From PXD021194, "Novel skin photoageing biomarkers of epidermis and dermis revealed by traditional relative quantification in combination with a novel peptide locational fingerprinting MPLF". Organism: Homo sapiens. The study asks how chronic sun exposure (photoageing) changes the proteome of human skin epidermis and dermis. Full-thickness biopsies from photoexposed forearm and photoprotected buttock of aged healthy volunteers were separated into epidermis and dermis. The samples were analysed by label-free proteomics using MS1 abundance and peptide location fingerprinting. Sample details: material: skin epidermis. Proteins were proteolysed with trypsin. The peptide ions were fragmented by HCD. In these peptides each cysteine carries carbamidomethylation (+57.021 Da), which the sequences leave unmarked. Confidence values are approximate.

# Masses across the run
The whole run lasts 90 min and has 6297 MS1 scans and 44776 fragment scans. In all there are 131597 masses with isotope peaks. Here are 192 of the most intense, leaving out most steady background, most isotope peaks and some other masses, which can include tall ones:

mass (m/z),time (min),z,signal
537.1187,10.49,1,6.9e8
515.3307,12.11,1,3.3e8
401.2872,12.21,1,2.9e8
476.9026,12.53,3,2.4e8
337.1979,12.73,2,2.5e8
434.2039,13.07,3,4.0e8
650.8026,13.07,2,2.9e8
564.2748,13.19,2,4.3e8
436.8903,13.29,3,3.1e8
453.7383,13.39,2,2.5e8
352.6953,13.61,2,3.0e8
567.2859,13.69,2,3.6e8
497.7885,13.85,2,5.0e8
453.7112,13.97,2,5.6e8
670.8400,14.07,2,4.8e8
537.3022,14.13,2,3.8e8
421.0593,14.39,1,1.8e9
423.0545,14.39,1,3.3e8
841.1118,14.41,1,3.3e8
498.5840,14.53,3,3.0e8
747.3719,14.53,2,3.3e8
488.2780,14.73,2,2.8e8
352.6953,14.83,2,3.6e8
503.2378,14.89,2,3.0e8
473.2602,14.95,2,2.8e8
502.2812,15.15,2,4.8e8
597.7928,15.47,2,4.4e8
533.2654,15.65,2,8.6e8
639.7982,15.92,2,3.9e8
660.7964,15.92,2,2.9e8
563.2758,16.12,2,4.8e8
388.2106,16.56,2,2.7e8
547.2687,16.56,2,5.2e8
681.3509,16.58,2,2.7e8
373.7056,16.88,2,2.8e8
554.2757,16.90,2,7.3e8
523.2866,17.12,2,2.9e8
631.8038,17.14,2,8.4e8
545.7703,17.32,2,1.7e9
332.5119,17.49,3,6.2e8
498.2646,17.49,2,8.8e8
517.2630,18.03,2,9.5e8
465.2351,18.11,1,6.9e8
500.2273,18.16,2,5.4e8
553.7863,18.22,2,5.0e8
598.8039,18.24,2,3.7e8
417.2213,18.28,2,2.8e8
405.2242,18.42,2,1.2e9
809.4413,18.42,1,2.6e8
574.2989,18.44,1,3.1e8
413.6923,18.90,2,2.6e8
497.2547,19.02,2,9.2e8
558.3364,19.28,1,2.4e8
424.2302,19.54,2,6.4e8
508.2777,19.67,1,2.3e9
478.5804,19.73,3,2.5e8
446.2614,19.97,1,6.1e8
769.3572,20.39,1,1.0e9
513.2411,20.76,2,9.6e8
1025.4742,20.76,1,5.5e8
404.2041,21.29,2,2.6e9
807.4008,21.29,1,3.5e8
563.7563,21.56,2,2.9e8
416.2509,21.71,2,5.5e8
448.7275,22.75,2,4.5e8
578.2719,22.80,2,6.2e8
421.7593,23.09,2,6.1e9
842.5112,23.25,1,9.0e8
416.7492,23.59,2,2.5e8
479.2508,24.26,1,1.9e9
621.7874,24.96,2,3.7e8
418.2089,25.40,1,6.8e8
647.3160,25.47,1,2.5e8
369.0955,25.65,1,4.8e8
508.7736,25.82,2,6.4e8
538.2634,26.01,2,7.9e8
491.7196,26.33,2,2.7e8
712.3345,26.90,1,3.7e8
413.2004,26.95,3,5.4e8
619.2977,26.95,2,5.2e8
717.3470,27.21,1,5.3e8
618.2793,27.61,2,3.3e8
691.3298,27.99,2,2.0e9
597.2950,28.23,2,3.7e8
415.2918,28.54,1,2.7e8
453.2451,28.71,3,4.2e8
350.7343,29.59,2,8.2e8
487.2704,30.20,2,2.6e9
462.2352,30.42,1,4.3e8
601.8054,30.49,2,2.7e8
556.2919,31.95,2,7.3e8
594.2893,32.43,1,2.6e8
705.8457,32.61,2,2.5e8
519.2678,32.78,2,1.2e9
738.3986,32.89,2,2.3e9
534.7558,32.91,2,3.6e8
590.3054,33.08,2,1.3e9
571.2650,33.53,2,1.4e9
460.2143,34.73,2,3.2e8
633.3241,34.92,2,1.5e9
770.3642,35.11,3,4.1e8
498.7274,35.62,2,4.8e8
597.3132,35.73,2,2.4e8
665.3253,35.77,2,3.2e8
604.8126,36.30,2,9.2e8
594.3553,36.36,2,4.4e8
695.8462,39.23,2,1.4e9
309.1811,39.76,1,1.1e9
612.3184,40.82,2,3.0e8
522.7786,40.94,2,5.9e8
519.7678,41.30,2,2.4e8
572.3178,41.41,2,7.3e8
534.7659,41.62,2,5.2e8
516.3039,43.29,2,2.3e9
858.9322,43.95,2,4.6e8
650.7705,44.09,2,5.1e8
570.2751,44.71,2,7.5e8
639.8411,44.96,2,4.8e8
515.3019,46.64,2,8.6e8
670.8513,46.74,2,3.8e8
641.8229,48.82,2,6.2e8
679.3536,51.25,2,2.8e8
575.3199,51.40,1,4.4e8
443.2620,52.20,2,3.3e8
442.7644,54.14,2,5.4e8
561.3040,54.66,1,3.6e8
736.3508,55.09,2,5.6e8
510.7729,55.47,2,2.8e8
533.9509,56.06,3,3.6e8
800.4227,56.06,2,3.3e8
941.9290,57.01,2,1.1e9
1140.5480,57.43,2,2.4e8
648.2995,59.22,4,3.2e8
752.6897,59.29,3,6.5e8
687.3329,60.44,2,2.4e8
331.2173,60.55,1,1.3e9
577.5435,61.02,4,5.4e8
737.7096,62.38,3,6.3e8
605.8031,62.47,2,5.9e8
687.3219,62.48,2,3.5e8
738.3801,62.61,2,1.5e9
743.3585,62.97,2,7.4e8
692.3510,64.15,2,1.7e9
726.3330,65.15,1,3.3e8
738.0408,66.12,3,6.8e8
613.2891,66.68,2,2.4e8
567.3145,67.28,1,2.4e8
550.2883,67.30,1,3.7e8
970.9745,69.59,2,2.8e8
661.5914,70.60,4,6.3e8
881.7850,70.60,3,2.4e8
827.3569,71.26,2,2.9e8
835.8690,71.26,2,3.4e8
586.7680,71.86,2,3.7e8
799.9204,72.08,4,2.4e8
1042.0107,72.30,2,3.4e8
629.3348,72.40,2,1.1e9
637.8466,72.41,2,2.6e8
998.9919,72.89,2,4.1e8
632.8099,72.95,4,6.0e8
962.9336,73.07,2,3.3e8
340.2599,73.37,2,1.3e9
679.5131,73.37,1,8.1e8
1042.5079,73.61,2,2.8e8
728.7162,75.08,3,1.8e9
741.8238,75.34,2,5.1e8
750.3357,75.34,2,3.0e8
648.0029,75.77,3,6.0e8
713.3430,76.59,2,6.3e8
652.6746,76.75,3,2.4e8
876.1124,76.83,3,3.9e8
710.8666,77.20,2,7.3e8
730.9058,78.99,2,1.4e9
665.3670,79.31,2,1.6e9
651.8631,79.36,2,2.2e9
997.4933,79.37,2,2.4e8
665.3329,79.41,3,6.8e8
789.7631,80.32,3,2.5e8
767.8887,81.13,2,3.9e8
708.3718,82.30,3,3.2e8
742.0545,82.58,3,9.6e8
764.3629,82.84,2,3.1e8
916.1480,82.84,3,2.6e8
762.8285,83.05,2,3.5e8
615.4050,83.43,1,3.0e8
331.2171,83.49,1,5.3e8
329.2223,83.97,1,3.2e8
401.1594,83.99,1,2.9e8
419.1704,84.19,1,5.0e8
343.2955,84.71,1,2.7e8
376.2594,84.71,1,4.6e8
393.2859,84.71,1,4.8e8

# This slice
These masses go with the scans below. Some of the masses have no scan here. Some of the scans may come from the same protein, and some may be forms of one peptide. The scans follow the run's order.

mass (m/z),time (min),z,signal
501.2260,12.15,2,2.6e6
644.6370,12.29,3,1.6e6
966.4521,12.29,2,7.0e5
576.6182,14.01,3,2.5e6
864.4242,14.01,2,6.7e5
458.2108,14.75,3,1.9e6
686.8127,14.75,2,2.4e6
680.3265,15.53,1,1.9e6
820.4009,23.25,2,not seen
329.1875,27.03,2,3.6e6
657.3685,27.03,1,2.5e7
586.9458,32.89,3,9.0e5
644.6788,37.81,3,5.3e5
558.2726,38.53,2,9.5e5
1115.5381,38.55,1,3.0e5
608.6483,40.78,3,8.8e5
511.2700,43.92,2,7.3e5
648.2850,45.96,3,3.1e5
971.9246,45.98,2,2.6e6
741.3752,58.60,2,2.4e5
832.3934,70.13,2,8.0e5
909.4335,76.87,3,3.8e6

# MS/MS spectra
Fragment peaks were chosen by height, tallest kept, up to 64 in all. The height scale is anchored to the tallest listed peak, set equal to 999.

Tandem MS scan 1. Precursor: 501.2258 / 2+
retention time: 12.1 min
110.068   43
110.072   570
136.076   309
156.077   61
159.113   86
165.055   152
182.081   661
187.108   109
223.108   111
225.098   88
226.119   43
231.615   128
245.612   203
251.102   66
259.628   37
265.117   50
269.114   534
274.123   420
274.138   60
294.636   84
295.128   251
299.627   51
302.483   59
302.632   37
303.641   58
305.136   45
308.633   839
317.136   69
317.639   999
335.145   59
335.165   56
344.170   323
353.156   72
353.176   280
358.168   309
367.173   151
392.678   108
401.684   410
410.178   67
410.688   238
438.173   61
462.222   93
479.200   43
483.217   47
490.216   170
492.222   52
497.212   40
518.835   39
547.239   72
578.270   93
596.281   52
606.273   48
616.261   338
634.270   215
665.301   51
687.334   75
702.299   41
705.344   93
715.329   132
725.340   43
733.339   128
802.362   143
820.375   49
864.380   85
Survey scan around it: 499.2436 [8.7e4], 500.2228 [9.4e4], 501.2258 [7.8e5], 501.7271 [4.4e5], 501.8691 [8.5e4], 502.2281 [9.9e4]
Call: HSQHGSVSY
Match confidence: secure, 99%
Protein: Filaggrin (FLG, P20930)
Fragment matches: b6^2 = 317.639, b6-H2O^2 = 308.633, y1 = 182.081, immonium H = 110.072, y2 = 269.114, b5^2 = 274.123, b8-H2O^2 = 401.684, b6-H2O = 616.261, immonium Y = 136.076, b7-H2O^2 = 358.168, b8^2 = 410.688, b6 = 634.270, b4^2 = 245.612, b4 = 490.216, b7^2 = 367.173, b8-H2O = 802.362, b7-H2O = 715.329, b7 = 733.339, int SV = 187.108, a7 = 705.344, a4 = 462.222, b2 = 225.098, int SV-CO = 159.113, y8 = 864.380, b3 = 353.156, b5 = 547.239, int SQHG = 410.178, y2-H2O = 251.102, int SVS = 274.138, b3-H2O = 335.145, precursor-H2O^2 = 492.222, b5-H2O^2 = 265.117, b8 = 820.375, a6 = 606.273

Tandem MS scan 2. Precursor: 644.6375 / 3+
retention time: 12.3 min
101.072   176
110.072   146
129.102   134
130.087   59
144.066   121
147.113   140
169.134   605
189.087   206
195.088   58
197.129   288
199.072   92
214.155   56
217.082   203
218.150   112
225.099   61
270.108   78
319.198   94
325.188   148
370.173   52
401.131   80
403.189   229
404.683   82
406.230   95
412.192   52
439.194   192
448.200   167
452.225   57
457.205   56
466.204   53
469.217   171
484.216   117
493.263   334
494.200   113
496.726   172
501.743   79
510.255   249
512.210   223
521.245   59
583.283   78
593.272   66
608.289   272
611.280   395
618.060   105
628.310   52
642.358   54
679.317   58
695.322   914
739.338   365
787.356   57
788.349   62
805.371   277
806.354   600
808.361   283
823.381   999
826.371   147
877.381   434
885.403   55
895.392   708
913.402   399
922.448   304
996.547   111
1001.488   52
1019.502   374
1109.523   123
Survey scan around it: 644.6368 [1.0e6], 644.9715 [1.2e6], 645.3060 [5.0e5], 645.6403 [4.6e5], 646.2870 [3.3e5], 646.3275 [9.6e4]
Call: DTASHVQSSPVQSDSSTAK
Match confidence: secure, 99%
Protein: Filaggrin (FLG, P20930)
Fragment matches: y8 = 823.381, y7 = 695.322, b9-H2O = 895.392, int PV-CO = 169.134, y8-NH3 = 806.354, b9 = 913.402, b6 = 611.280, y10 = 1019.502, b7 = 739.338, y5 = 493.263, y9 = 922.448, int PV = 197.129, b8-H2O = 808.361, y8-H2O = 805.371, y6 = 608.289, y10^2 = 510.255, y8-H2O^2 = 403.189, b5 = 512.210, a2 = 189.087, b2 = 217.082, immonium Q = 101.072, b10-H2O^2 = 496.726, b9-H2O^2 = 448.200, int PVQ = 325.188, b8 = 826.371, immonium H = 110.072, y1 = 147.113, y1-H2O = 129.102, b11 = 1109.523, a5 = 484.216, b5-H2O = 494.200, y2 = 218.150, y4 = 406.230, y3 = 319.198, b2-H2O = 199.072, b8-H2O^2 = 404.683, y10-NH3^2 = 501.743, b3-H2O = 270.108, a6 = 583.283, b6-H2O = 593.272, int SH = 225.099, y1-NH3 = 130.087, int SHVQ = 452.225, b9^2 = 457.205, a9 = 885.403, b7^2 = 370.173, y8^2 = 412.192, y10-H2O = 1001.488

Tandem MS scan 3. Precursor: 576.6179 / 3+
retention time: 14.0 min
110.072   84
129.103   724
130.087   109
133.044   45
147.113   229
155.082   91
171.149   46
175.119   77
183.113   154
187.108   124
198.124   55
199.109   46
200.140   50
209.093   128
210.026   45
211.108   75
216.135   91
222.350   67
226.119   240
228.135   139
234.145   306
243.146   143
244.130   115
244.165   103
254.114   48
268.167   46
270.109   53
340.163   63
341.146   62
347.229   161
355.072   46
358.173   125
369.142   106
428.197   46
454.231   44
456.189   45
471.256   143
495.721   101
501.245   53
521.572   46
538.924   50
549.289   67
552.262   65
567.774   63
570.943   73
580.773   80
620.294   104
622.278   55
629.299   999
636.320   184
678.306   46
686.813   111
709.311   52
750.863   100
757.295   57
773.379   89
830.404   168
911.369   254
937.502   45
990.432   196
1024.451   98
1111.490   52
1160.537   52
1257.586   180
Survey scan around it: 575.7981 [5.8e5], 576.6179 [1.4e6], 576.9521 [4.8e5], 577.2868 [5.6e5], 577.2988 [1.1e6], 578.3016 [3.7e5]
Call: INKDPGLCGHSSDISK
Match confidence: secure, 99%
Protein: Filaggrin (FLG, P20930)
Fragment matches: y12^2 = 629.299, y1-H2O = 129.103, y2 = 234.145, y1 = 147.113, y9 = 990.432, y6 = 636.320, y12 = 1257.586, y8 = 830.404, y3 = 347.229, int NK = 243.146, b4 = 471.256, b2 = 228.135, int NKD = 358.173, int KD = 244.130, y13^2 = 686.813, y1-NH3 = 130.087, y12-H2O^2 = 620.294, y9^2 = 495.721, y14^2 = 750.863, int PG = 155.082, y2-H2O = 216.135, y7 = 773.379, immonium H = 110.072, y11^2 = 580.773, b2-NH3 = 211.108, precursor-NH3^3 = 570.943, y5 = 549.289, y10^2 = 552.262, int PGLCGH = 622.278, int DPG = 270.109, y11 = 1160.537, a2 = 200.140, y15^3 = 538.924, y13-NH3^2 = 678.306, int PGL = 268.167, int PGLC = 428.197, immonium C(cam) = 133.044, b4-NH3 = 454.231

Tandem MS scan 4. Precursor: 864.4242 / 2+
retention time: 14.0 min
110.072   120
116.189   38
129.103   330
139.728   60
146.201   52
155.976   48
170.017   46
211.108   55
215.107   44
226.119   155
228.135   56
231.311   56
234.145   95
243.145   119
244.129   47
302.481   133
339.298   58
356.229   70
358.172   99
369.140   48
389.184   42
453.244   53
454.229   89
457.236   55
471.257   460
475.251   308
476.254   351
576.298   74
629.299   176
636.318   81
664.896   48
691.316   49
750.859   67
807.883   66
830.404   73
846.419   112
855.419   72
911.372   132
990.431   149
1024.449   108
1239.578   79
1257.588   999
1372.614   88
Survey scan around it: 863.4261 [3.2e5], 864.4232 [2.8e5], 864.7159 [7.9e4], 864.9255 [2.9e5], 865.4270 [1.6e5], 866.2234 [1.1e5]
The same neutral mass as scan 3, at another charge and at about the same time. Recurring here: that scan's b4, y2, y6, y8, y9, y12, y12^2 and y14^2.
Call: INKDPGLCGHSSDISK
Match confidence: secure, 99%
Protein: Filaggrin (FLG, P20930)
Fragment matches: y12 = 1257.588, b4 = 471.257, y1-H2O = 129.103, y12^2 = 629.299, y9 = 990.431, immonium H = 110.072, int NK = 243.145, int NKD = 358.172, y2 = 234.145, b4-NH3 = 454.229, y13 = 1372.614, y6 = 636.318, y12-H2O = 1239.578, y8 = 830.404, precursor-H2O^2 = 855.419, b3 = 356.229, y14^2 = 750.859, y15^2 = 807.883, b2 = 228.135, b2-NH3 = 211.108, b4-H2O = 453.244, b13^2 = 691.316, int KD = 244.129

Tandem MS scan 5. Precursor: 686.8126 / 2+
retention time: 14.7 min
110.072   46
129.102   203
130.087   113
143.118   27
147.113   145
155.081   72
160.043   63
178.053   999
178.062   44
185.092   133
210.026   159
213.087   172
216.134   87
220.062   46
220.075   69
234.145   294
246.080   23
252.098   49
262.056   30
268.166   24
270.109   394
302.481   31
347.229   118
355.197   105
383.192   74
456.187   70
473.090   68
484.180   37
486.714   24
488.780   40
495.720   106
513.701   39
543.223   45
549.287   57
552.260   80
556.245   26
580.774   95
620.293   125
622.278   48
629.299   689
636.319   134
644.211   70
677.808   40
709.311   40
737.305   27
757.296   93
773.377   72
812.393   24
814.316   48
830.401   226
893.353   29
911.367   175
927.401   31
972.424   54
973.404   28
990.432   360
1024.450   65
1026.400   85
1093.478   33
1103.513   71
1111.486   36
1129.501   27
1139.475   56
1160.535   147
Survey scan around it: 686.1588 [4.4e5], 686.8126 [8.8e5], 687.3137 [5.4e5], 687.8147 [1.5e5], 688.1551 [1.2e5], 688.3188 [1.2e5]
Compared with scan 3, this peptide measures about 355.22 Da lighter. Shared peaks include that scan's y7, y8, y9, y9^2, y10^2, y11, y11^2 and y12^2.
Call: DPGLCGHSSDISK
Match confidence: secure, 99%
Protein: Filaggrin (FLG, P20930)
Fragment matches: y12^2 = 629.299, b3 = 270.109, y9 = 990.432, y2 = 234.145, y8 = 830.401, y1-H2O = 129.102, b9 = 911.367, b2 = 213.087, y11 = 1160.535, y1 = 147.113, y6 = 636.319, a2 = 185.092, y12-H2O^2 = 620.293, y3 = 347.229, y1-NH3 = 130.087, y9^2 = 495.720, a4 = 355.197, y11^2 = 580.774, y2-H2O = 216.134, b10 = 1026.400, y10^2 = 552.260, b4 = 383.192, y7 = 773.377, int PG = 155.081, y10 = 1103.513, b9^2 = 456.187, y5 = 549.287, b11 = 1139.475, y9-H2O = 972.424, b3-H2O = 252.098, int PGLCGH = 622.278, immonium H = 110.072, b5 = 543.223, a7 = 709.311, precursor-H2O^2 = 677.808, b10^2 = 513.701, a11 = 1111.486, b9-H2O = 893.353, y9-NH3 = 973.404, b7 = 737.305, y8-H2O = 812.393, y9-H2O^2 = 486.714, int PGL = 268.166

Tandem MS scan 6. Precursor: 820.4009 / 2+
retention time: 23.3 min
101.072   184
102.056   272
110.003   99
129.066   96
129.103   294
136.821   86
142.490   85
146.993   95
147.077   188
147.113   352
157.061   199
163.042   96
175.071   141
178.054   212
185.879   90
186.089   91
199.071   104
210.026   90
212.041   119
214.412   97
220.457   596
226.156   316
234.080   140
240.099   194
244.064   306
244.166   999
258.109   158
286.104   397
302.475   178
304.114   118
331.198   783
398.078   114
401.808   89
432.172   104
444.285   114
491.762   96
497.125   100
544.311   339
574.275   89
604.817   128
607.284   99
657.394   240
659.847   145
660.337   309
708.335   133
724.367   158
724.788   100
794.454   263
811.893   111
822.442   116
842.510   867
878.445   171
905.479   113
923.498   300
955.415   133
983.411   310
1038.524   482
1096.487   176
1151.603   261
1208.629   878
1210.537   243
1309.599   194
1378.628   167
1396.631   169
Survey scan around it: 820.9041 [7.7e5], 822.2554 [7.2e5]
Call: SSEQGLDEHINVSPK
Match confidence: secure, 99%
Protein: Sciellin (SCEL, O95171)
Fragment matches: y2 = 244.166, y11 = 1208.629, y3 = 331.198, y9 = 1038.524, b3-H2O = 286.104, y1 = 147.113, y5 = 544.311, y2-H2O = 226.156, b9 = 983.411, y12-NH3^2 = 660.337, y8 = 923.498, y1-H2O = 129.103, immonium E = 102.056, y7 = 794.454, y10 = 1151.603, b11 = 1210.537, y6 = 657.394, b2-H2O = 157.061, int EQ-H2O = 240.099, b12 = 1309.599, a2 = 147.077, immonium Q = 101.072, b10 = 1096.487, b13 = 1396.631, b13-H2O = 1378.628, int EQ = 258.109, y13-H2O^2 = 724.367, y12-H2O^2 = 659.847, b2 = 175.071, a9 = 955.415, y11^2 = 604.817, b3 = 304.114, y8-H2O = 905.479, precursor-NH3^2 = 811.893, b4 = 432.172, int QG = 186.089

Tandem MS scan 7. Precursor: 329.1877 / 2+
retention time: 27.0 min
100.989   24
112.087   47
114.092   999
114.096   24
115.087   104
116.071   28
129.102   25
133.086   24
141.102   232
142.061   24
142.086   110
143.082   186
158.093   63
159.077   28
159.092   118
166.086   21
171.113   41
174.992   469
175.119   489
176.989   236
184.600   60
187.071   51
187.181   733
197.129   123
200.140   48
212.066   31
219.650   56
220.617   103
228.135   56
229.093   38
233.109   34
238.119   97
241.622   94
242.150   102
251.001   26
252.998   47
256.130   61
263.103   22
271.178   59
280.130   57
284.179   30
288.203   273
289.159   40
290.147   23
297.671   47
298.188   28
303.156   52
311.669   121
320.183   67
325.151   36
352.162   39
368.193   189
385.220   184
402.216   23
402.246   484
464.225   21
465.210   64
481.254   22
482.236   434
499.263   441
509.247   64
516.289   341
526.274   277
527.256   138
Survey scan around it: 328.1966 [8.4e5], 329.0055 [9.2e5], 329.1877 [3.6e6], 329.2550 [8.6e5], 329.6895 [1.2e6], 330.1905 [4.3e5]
Call: [+27.9949]-LGGGGLR
Match confidence: probable, 85%
Protein: RNA-binding protein MEX3A (MEX3A, A1L020)
Fragment matches: a1 = 114.092, y1 = 175.119, y4 = 402.246, y6-NH3 = 499.263, y6 = 516.289, y2 = 288.203, y4-NH3 = 385.220, b1 = 142.086, b3-H2O = 238.119, precursor-H2O^2 = 320.183, y1-NH3 = 158.093, b3 = 256.130, y2-NH3 = 271.178, a3 = 228.135, immonium R-NH3 = 112.087, a2 = 171.113, b5-H2O = 352.162, int GGGG = 229.093

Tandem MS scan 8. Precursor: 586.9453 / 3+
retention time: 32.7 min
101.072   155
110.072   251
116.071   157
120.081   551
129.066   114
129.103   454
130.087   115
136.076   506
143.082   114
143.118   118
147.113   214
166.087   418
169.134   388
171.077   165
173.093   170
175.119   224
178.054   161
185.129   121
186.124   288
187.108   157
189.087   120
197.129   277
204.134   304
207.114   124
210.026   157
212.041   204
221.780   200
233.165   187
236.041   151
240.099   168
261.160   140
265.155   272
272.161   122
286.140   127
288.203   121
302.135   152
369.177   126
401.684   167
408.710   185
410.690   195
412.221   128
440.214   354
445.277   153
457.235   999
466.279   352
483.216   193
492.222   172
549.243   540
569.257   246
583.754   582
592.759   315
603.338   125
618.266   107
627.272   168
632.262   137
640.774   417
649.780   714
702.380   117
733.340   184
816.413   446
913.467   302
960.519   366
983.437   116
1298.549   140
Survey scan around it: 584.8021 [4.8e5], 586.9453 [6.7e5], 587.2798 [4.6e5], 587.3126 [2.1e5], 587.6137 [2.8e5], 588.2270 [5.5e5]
Call: HSQHGSVSYNSNPVVF
Match confidence: secure, 99%
Protein: Filaggrin (FLG, P20930)
Fragment matches: b12^2 = 649.780, b11-H2O^2 = 583.754, immonium F = 120.081, b10^2 = 549.243, immonium Y = 136.076, y1 = 166.087, b12-H2O^2 = 640.774, b11^2 = 592.759, y2 = 265.155, immonium H = 110.072, b8^2 = 410.690, b9-H2O^2 = 483.216, b7 = 733.340, b9^2 = 492.222, b8-H2O^2 = 401.684, immonium Q = 101.072, b12 = 1298.549, b9 = 983.437

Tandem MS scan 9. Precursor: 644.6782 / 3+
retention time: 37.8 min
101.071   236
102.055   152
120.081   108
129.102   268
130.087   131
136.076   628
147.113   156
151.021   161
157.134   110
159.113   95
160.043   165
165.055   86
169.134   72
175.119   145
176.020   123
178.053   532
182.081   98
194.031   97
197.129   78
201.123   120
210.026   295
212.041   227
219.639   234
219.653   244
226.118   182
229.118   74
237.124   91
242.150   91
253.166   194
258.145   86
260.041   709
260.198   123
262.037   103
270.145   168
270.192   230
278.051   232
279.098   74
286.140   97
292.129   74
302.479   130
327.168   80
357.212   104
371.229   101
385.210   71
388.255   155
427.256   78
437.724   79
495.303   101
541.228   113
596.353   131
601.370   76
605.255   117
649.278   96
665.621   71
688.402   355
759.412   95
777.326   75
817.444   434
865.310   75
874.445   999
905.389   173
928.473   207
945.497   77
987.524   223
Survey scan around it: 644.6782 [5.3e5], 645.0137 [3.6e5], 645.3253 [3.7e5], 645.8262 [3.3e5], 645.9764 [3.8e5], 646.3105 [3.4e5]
Call: LRPQTYDLQESNVQLK
Match confidence: secure, 99%
Protein: Septin-8 (SEPTIN8, Q92599)
Fragment matches: b7 = 874.445, immonium Y = 136.076, y7 = 817.444, y6 = 688.402, y1-H2O = 129.102, immonium Q = 101.071, b2 = 270.192, b8 = 987.524, y8-NH3 = 928.473, b2-NH3 = 253.166, int PQ = 226.118, y1 = 147.113, y3 = 388.255, immonium E = 102.055, b3-H2O^2 = 175.119, y1-NH3 = 130.087, b5 = 596.353, y2 = 260.198, int DL-CO = 201.123, int PQTYD = 605.255, y3-NH3 = 371.229, b4 = 495.303, b6 = 759.412, int LQ = 242.150, int PQT = 327.168, b7^2 = 437.724, y8 = 945.497, y5 = 601.370, int DL = 229.118, int YD = 279.098

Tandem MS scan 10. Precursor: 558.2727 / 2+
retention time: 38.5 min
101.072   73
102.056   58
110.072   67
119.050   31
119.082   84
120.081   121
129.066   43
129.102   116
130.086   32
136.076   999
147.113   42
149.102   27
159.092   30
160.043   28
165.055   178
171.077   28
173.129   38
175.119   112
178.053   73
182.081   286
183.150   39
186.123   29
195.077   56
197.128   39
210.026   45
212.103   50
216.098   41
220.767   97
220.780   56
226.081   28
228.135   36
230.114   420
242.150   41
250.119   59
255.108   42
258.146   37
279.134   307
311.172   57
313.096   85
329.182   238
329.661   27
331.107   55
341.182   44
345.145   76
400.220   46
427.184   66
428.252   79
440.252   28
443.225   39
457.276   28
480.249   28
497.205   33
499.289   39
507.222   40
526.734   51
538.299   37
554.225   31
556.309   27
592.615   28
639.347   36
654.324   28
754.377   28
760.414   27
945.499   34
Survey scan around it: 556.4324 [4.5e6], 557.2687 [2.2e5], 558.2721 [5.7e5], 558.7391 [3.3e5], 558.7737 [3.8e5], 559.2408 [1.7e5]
Call: TQVVAGTNYY
Match confidence: secure, 99%
Protein: Cystatin-A (CSTA, P01040)
Fragment matches: immonium Y = 136.076, b2 = 230.114, y1 = 182.081, b3 = 329.182, b4 = 428.252, y2 = 345.145, immonium Q = 101.072, b3-H2O = 311.172, b2-H2O = 212.103, int AG = 129.066, int TN = 216.098, b5 = 499.289, b6-H2O = 538.299, int QV = 228.135, b7-H2O = 639.347, b8-NH3 = 754.377, b6 = 556.309

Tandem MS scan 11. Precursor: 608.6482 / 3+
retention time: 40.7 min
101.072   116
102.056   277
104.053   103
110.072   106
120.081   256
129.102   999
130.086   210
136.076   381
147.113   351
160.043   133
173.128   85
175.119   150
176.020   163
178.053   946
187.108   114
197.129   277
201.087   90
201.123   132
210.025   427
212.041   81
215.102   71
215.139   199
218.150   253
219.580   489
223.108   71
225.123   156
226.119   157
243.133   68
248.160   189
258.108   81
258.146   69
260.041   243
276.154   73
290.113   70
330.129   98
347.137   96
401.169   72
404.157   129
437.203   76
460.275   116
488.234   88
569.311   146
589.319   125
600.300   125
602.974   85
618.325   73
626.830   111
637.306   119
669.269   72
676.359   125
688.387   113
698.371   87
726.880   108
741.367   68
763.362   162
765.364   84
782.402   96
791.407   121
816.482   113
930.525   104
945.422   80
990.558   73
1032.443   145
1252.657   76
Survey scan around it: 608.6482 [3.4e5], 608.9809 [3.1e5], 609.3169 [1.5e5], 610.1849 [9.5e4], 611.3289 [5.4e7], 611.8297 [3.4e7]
Call: KDVDAAYMNKVELEAK
Match confidence: probable, 85%
Protein: Keratin, type II cytoskeletal 5 (KRT5, P13647) (or a close relative)
Fragment matches: y1-H2O = 129.102, immonium Y = 136.076, y1 = 147.113, immonium E = 102.056, y2 = 218.150, y1-NH3 = 130.086, b7 = 763.362, b2-H2O = 226.119, y2-NH3 = 201.123, y5 = 589.319, b6 = 600.300, y4 = 460.275, y7 = 816.482, y6 = 688.387, y8 = 930.525, immonium M = 104.053, int DVD = 330.129, precursor-NH3^3 = 602.974, int DAA = 258.108, int DVDA = 401.169, y13^2 = 741.367

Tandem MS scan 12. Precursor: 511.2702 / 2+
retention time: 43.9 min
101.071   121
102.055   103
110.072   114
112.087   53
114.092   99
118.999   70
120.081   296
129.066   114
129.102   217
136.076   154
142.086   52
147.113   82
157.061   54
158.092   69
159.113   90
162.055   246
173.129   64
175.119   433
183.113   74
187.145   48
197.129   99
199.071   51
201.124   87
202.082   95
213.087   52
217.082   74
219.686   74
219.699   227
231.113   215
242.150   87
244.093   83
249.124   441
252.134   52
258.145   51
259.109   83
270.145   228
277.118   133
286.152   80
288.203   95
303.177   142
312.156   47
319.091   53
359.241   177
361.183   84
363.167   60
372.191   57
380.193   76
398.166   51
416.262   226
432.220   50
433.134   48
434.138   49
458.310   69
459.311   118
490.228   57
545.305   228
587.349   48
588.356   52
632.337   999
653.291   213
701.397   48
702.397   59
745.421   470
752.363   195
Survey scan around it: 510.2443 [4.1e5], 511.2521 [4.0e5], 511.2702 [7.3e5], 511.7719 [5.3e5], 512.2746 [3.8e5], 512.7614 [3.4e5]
Call: EFLSELQR
Match confidence: secure, 98%
Protein: Septin-8 (SEPTIN8, Q92599)
Fragment matches: y5 = 632.337, y6 = 745.421, a2 = 249.124, y1 = 175.119, immonium F = 120.081, y4 = 545.305, y3 = 416.262, y2 = 303.177, b2 = 277.118, immonium Q = 101.071, a1 = 102.055, int LQ = 242.150, int LS = 201.124, b2-H2O = 259.109, y2-NH3 = 286.152, int SE = 217.082, int LS-H2O = 183.113, y1-NH3 = 158.092, int LS-CO = 173.129, b3-H2O = 372.191, immonium R-NH3 = 112.087, int SE-H2O = 199.071

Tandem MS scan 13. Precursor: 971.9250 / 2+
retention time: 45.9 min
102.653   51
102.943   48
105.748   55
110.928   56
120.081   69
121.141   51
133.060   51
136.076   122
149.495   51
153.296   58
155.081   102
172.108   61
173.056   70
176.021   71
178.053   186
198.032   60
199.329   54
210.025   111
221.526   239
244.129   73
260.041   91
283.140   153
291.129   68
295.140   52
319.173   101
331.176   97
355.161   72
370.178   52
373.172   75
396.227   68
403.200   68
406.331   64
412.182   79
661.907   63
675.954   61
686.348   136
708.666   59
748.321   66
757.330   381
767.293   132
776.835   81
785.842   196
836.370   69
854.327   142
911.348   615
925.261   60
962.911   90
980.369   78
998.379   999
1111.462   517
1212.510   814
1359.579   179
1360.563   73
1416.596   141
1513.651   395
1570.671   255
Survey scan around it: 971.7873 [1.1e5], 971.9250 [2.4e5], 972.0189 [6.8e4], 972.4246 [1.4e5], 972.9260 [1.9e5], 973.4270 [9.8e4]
Call: DGVTGPGFTLSGSCCQGSR
Match confidence: secure, 99%
Protein: Ly6/PLAUR domain-containing protein 3 (LYPD3, O95274)
Fragment matches: y9 = 998.379, y11 = 1212.510, y8 = 911.348, y10 = 1111.462, y14 = 1513.651, y14^2 = 757.330, y15 = 1570.671, y15^2 = 785.842, y12 = 1359.579, y7 = 854.327, y13 = 1416.596, y6 = 767.293, int GP = 155.081, y3 = 319.173, precursor-H2O^2 = 962.911, y15-H2O^2 = 776.835, b5-H2O = 412.182, y9-H2O = 980.369, b4 = 373.172, a3 = 244.129, b4-H2O = 355.161, b2 = 173.056, y16^2 = 836.370, immonium F = 120.081, int PGFT = 403.200, y14-H2O^2 = 748.321

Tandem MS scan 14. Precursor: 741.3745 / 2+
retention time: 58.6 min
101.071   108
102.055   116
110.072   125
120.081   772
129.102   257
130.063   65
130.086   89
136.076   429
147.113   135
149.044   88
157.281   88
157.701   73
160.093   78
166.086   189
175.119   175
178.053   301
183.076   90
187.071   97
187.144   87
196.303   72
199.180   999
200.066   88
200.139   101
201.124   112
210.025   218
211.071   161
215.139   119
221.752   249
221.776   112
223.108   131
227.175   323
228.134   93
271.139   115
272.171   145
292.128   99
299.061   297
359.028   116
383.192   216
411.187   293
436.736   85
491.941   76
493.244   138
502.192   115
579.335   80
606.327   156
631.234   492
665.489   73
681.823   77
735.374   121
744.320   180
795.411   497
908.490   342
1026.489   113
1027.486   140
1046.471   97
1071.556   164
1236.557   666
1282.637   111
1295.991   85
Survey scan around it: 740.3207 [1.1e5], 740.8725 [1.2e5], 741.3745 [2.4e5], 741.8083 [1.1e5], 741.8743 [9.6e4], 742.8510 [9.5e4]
Call: [-17.0265]-QADLYISEGLHPR
Match confidence: probable, 90%
Protein: T-complex protein 1 subunit zeta (CCT6A, P40227) (or a close relative)
Fragment matches: y7 = 795.411, immonium Y = 136.076, y8 = 908.490, b4 = 411.187, a4 = 383.192, y1 = 175.119, y9 = 1071.556, y2 = 272.171, immonium H = 110.072, immonium E = 102.055, y11-NH3 = 1282.637, immonium Q = 101.071, b2 = 183.076, y5 = 579.335

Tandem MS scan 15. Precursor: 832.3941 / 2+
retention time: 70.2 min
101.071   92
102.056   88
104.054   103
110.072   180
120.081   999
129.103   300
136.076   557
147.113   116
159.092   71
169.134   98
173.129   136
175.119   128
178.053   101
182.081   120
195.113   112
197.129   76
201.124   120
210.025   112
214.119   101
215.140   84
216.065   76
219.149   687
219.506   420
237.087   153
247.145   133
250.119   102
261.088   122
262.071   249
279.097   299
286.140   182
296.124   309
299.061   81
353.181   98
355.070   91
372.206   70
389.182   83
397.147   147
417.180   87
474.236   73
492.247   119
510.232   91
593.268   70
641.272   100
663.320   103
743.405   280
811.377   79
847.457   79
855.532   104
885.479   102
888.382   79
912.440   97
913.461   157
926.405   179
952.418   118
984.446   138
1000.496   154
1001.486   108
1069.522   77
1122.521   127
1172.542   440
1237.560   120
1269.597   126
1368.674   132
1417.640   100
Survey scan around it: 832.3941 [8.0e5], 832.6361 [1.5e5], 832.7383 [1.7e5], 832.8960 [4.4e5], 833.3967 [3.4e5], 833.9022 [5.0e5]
Call: FVDGLMIHSGDPVNY
Match confidence: secure, 99%
Protein: Small ribosomal subunit protein uS3 (RPS3, P23396)
Fragment matches: immonium F = 120.081, a2 = 219.149, immonium Y = 136.076, b11 = 1172.542, y2 = 296.124, y2-NH3 = 279.097, int DGL = 286.140, immonium H = 110.072, b8 = 913.461, b9 = 1000.496, int HSGD = 397.147, y9-NH3 = 984.446, b2 = 247.145, b13 = 1368.674, b12 = 1269.597, y1 = 182.081, y4 = 492.247, b6 = 663.320, immonium M = 104.054, int VN = 214.119, y13 = 1417.640, int PV-CO = 169.134, int DGLM = 417.180, y8 = 888.382, int PV = 197.129, y4-H2O = 474.236

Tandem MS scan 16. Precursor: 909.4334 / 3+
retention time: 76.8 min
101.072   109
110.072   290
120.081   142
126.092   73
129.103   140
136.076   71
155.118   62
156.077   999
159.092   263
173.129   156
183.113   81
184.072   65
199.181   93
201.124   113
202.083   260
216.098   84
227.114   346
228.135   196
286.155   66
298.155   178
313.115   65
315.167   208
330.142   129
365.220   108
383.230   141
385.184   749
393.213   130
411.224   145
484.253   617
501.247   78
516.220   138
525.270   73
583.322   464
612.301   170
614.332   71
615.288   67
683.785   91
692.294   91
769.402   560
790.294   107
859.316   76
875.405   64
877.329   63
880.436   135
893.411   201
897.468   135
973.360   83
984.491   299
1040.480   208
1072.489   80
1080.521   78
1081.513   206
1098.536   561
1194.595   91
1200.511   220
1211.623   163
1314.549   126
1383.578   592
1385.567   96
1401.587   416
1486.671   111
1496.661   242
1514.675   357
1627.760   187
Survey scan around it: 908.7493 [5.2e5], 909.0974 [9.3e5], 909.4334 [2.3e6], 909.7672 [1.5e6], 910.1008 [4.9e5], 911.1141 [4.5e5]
Call: unidentified

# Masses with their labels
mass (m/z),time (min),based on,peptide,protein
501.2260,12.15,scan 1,HSQHGSVSY,FLG
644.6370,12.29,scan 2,DTASHVQSSPVQSDSSTAK,FLG
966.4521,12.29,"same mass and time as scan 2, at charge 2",DTASHVQSSPVQSDSSTAK,FLG
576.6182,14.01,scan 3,INKDPGLCGHSSDISK,FLG
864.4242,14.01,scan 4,INKDPGLCGHSSDISK,FLG
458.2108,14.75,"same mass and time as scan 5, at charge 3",DPGLCGHSSDISK,FLG
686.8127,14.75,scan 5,DPGLCGHSSDISK,FLG
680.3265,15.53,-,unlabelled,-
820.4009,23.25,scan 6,SSEQGLDEHINVSPK,SCEL
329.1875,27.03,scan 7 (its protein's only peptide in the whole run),[+27.9949]-LGGGGLR,MEX3A (rests on one peptide)
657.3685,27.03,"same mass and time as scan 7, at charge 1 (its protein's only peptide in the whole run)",[+27.9949]-LGGGGLR,MEX3A (rests on one peptide)
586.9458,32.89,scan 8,HSQHGSVSYNSNPVVF,FLG
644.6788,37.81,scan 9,LRPQTYDLQESNVQLK,SEPTIN8
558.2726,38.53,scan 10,TQVVAGTNYY,CSTA
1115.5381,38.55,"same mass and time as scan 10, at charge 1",TQVVAGTNYY,CSTA
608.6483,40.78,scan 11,KDVDAAYMNKVELEAK,KRT5 (or a close relative)
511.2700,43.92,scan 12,EFLSELQR,SEPTIN8
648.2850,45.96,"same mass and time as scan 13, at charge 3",DGVTGPGFTLSGSCCQGSR,LYPD3
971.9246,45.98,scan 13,DGVTGPGFTLSGSCCQGSR,LYPD3
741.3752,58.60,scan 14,[-17.0265]-QADLYISEGLHPR,CCT6A (or a close relative)
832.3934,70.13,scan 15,FVDGLMIHSGDPVNY,RPS3
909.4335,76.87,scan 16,unlabelled,-

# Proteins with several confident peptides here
- Scans 1, 2, 3, 4, 5 and 8: 5 peptides of Filaggrin (FLG, P20930). These scans cover residues 3908-3926, 3993-4008 and 4032-4047 of its 4061 residues.
- Scans 9 and 12: 2 peptides of Septin-8 (SEPTIN8, Q92599). These scans cover residues 83-98 and 332-339 of its 483 residues.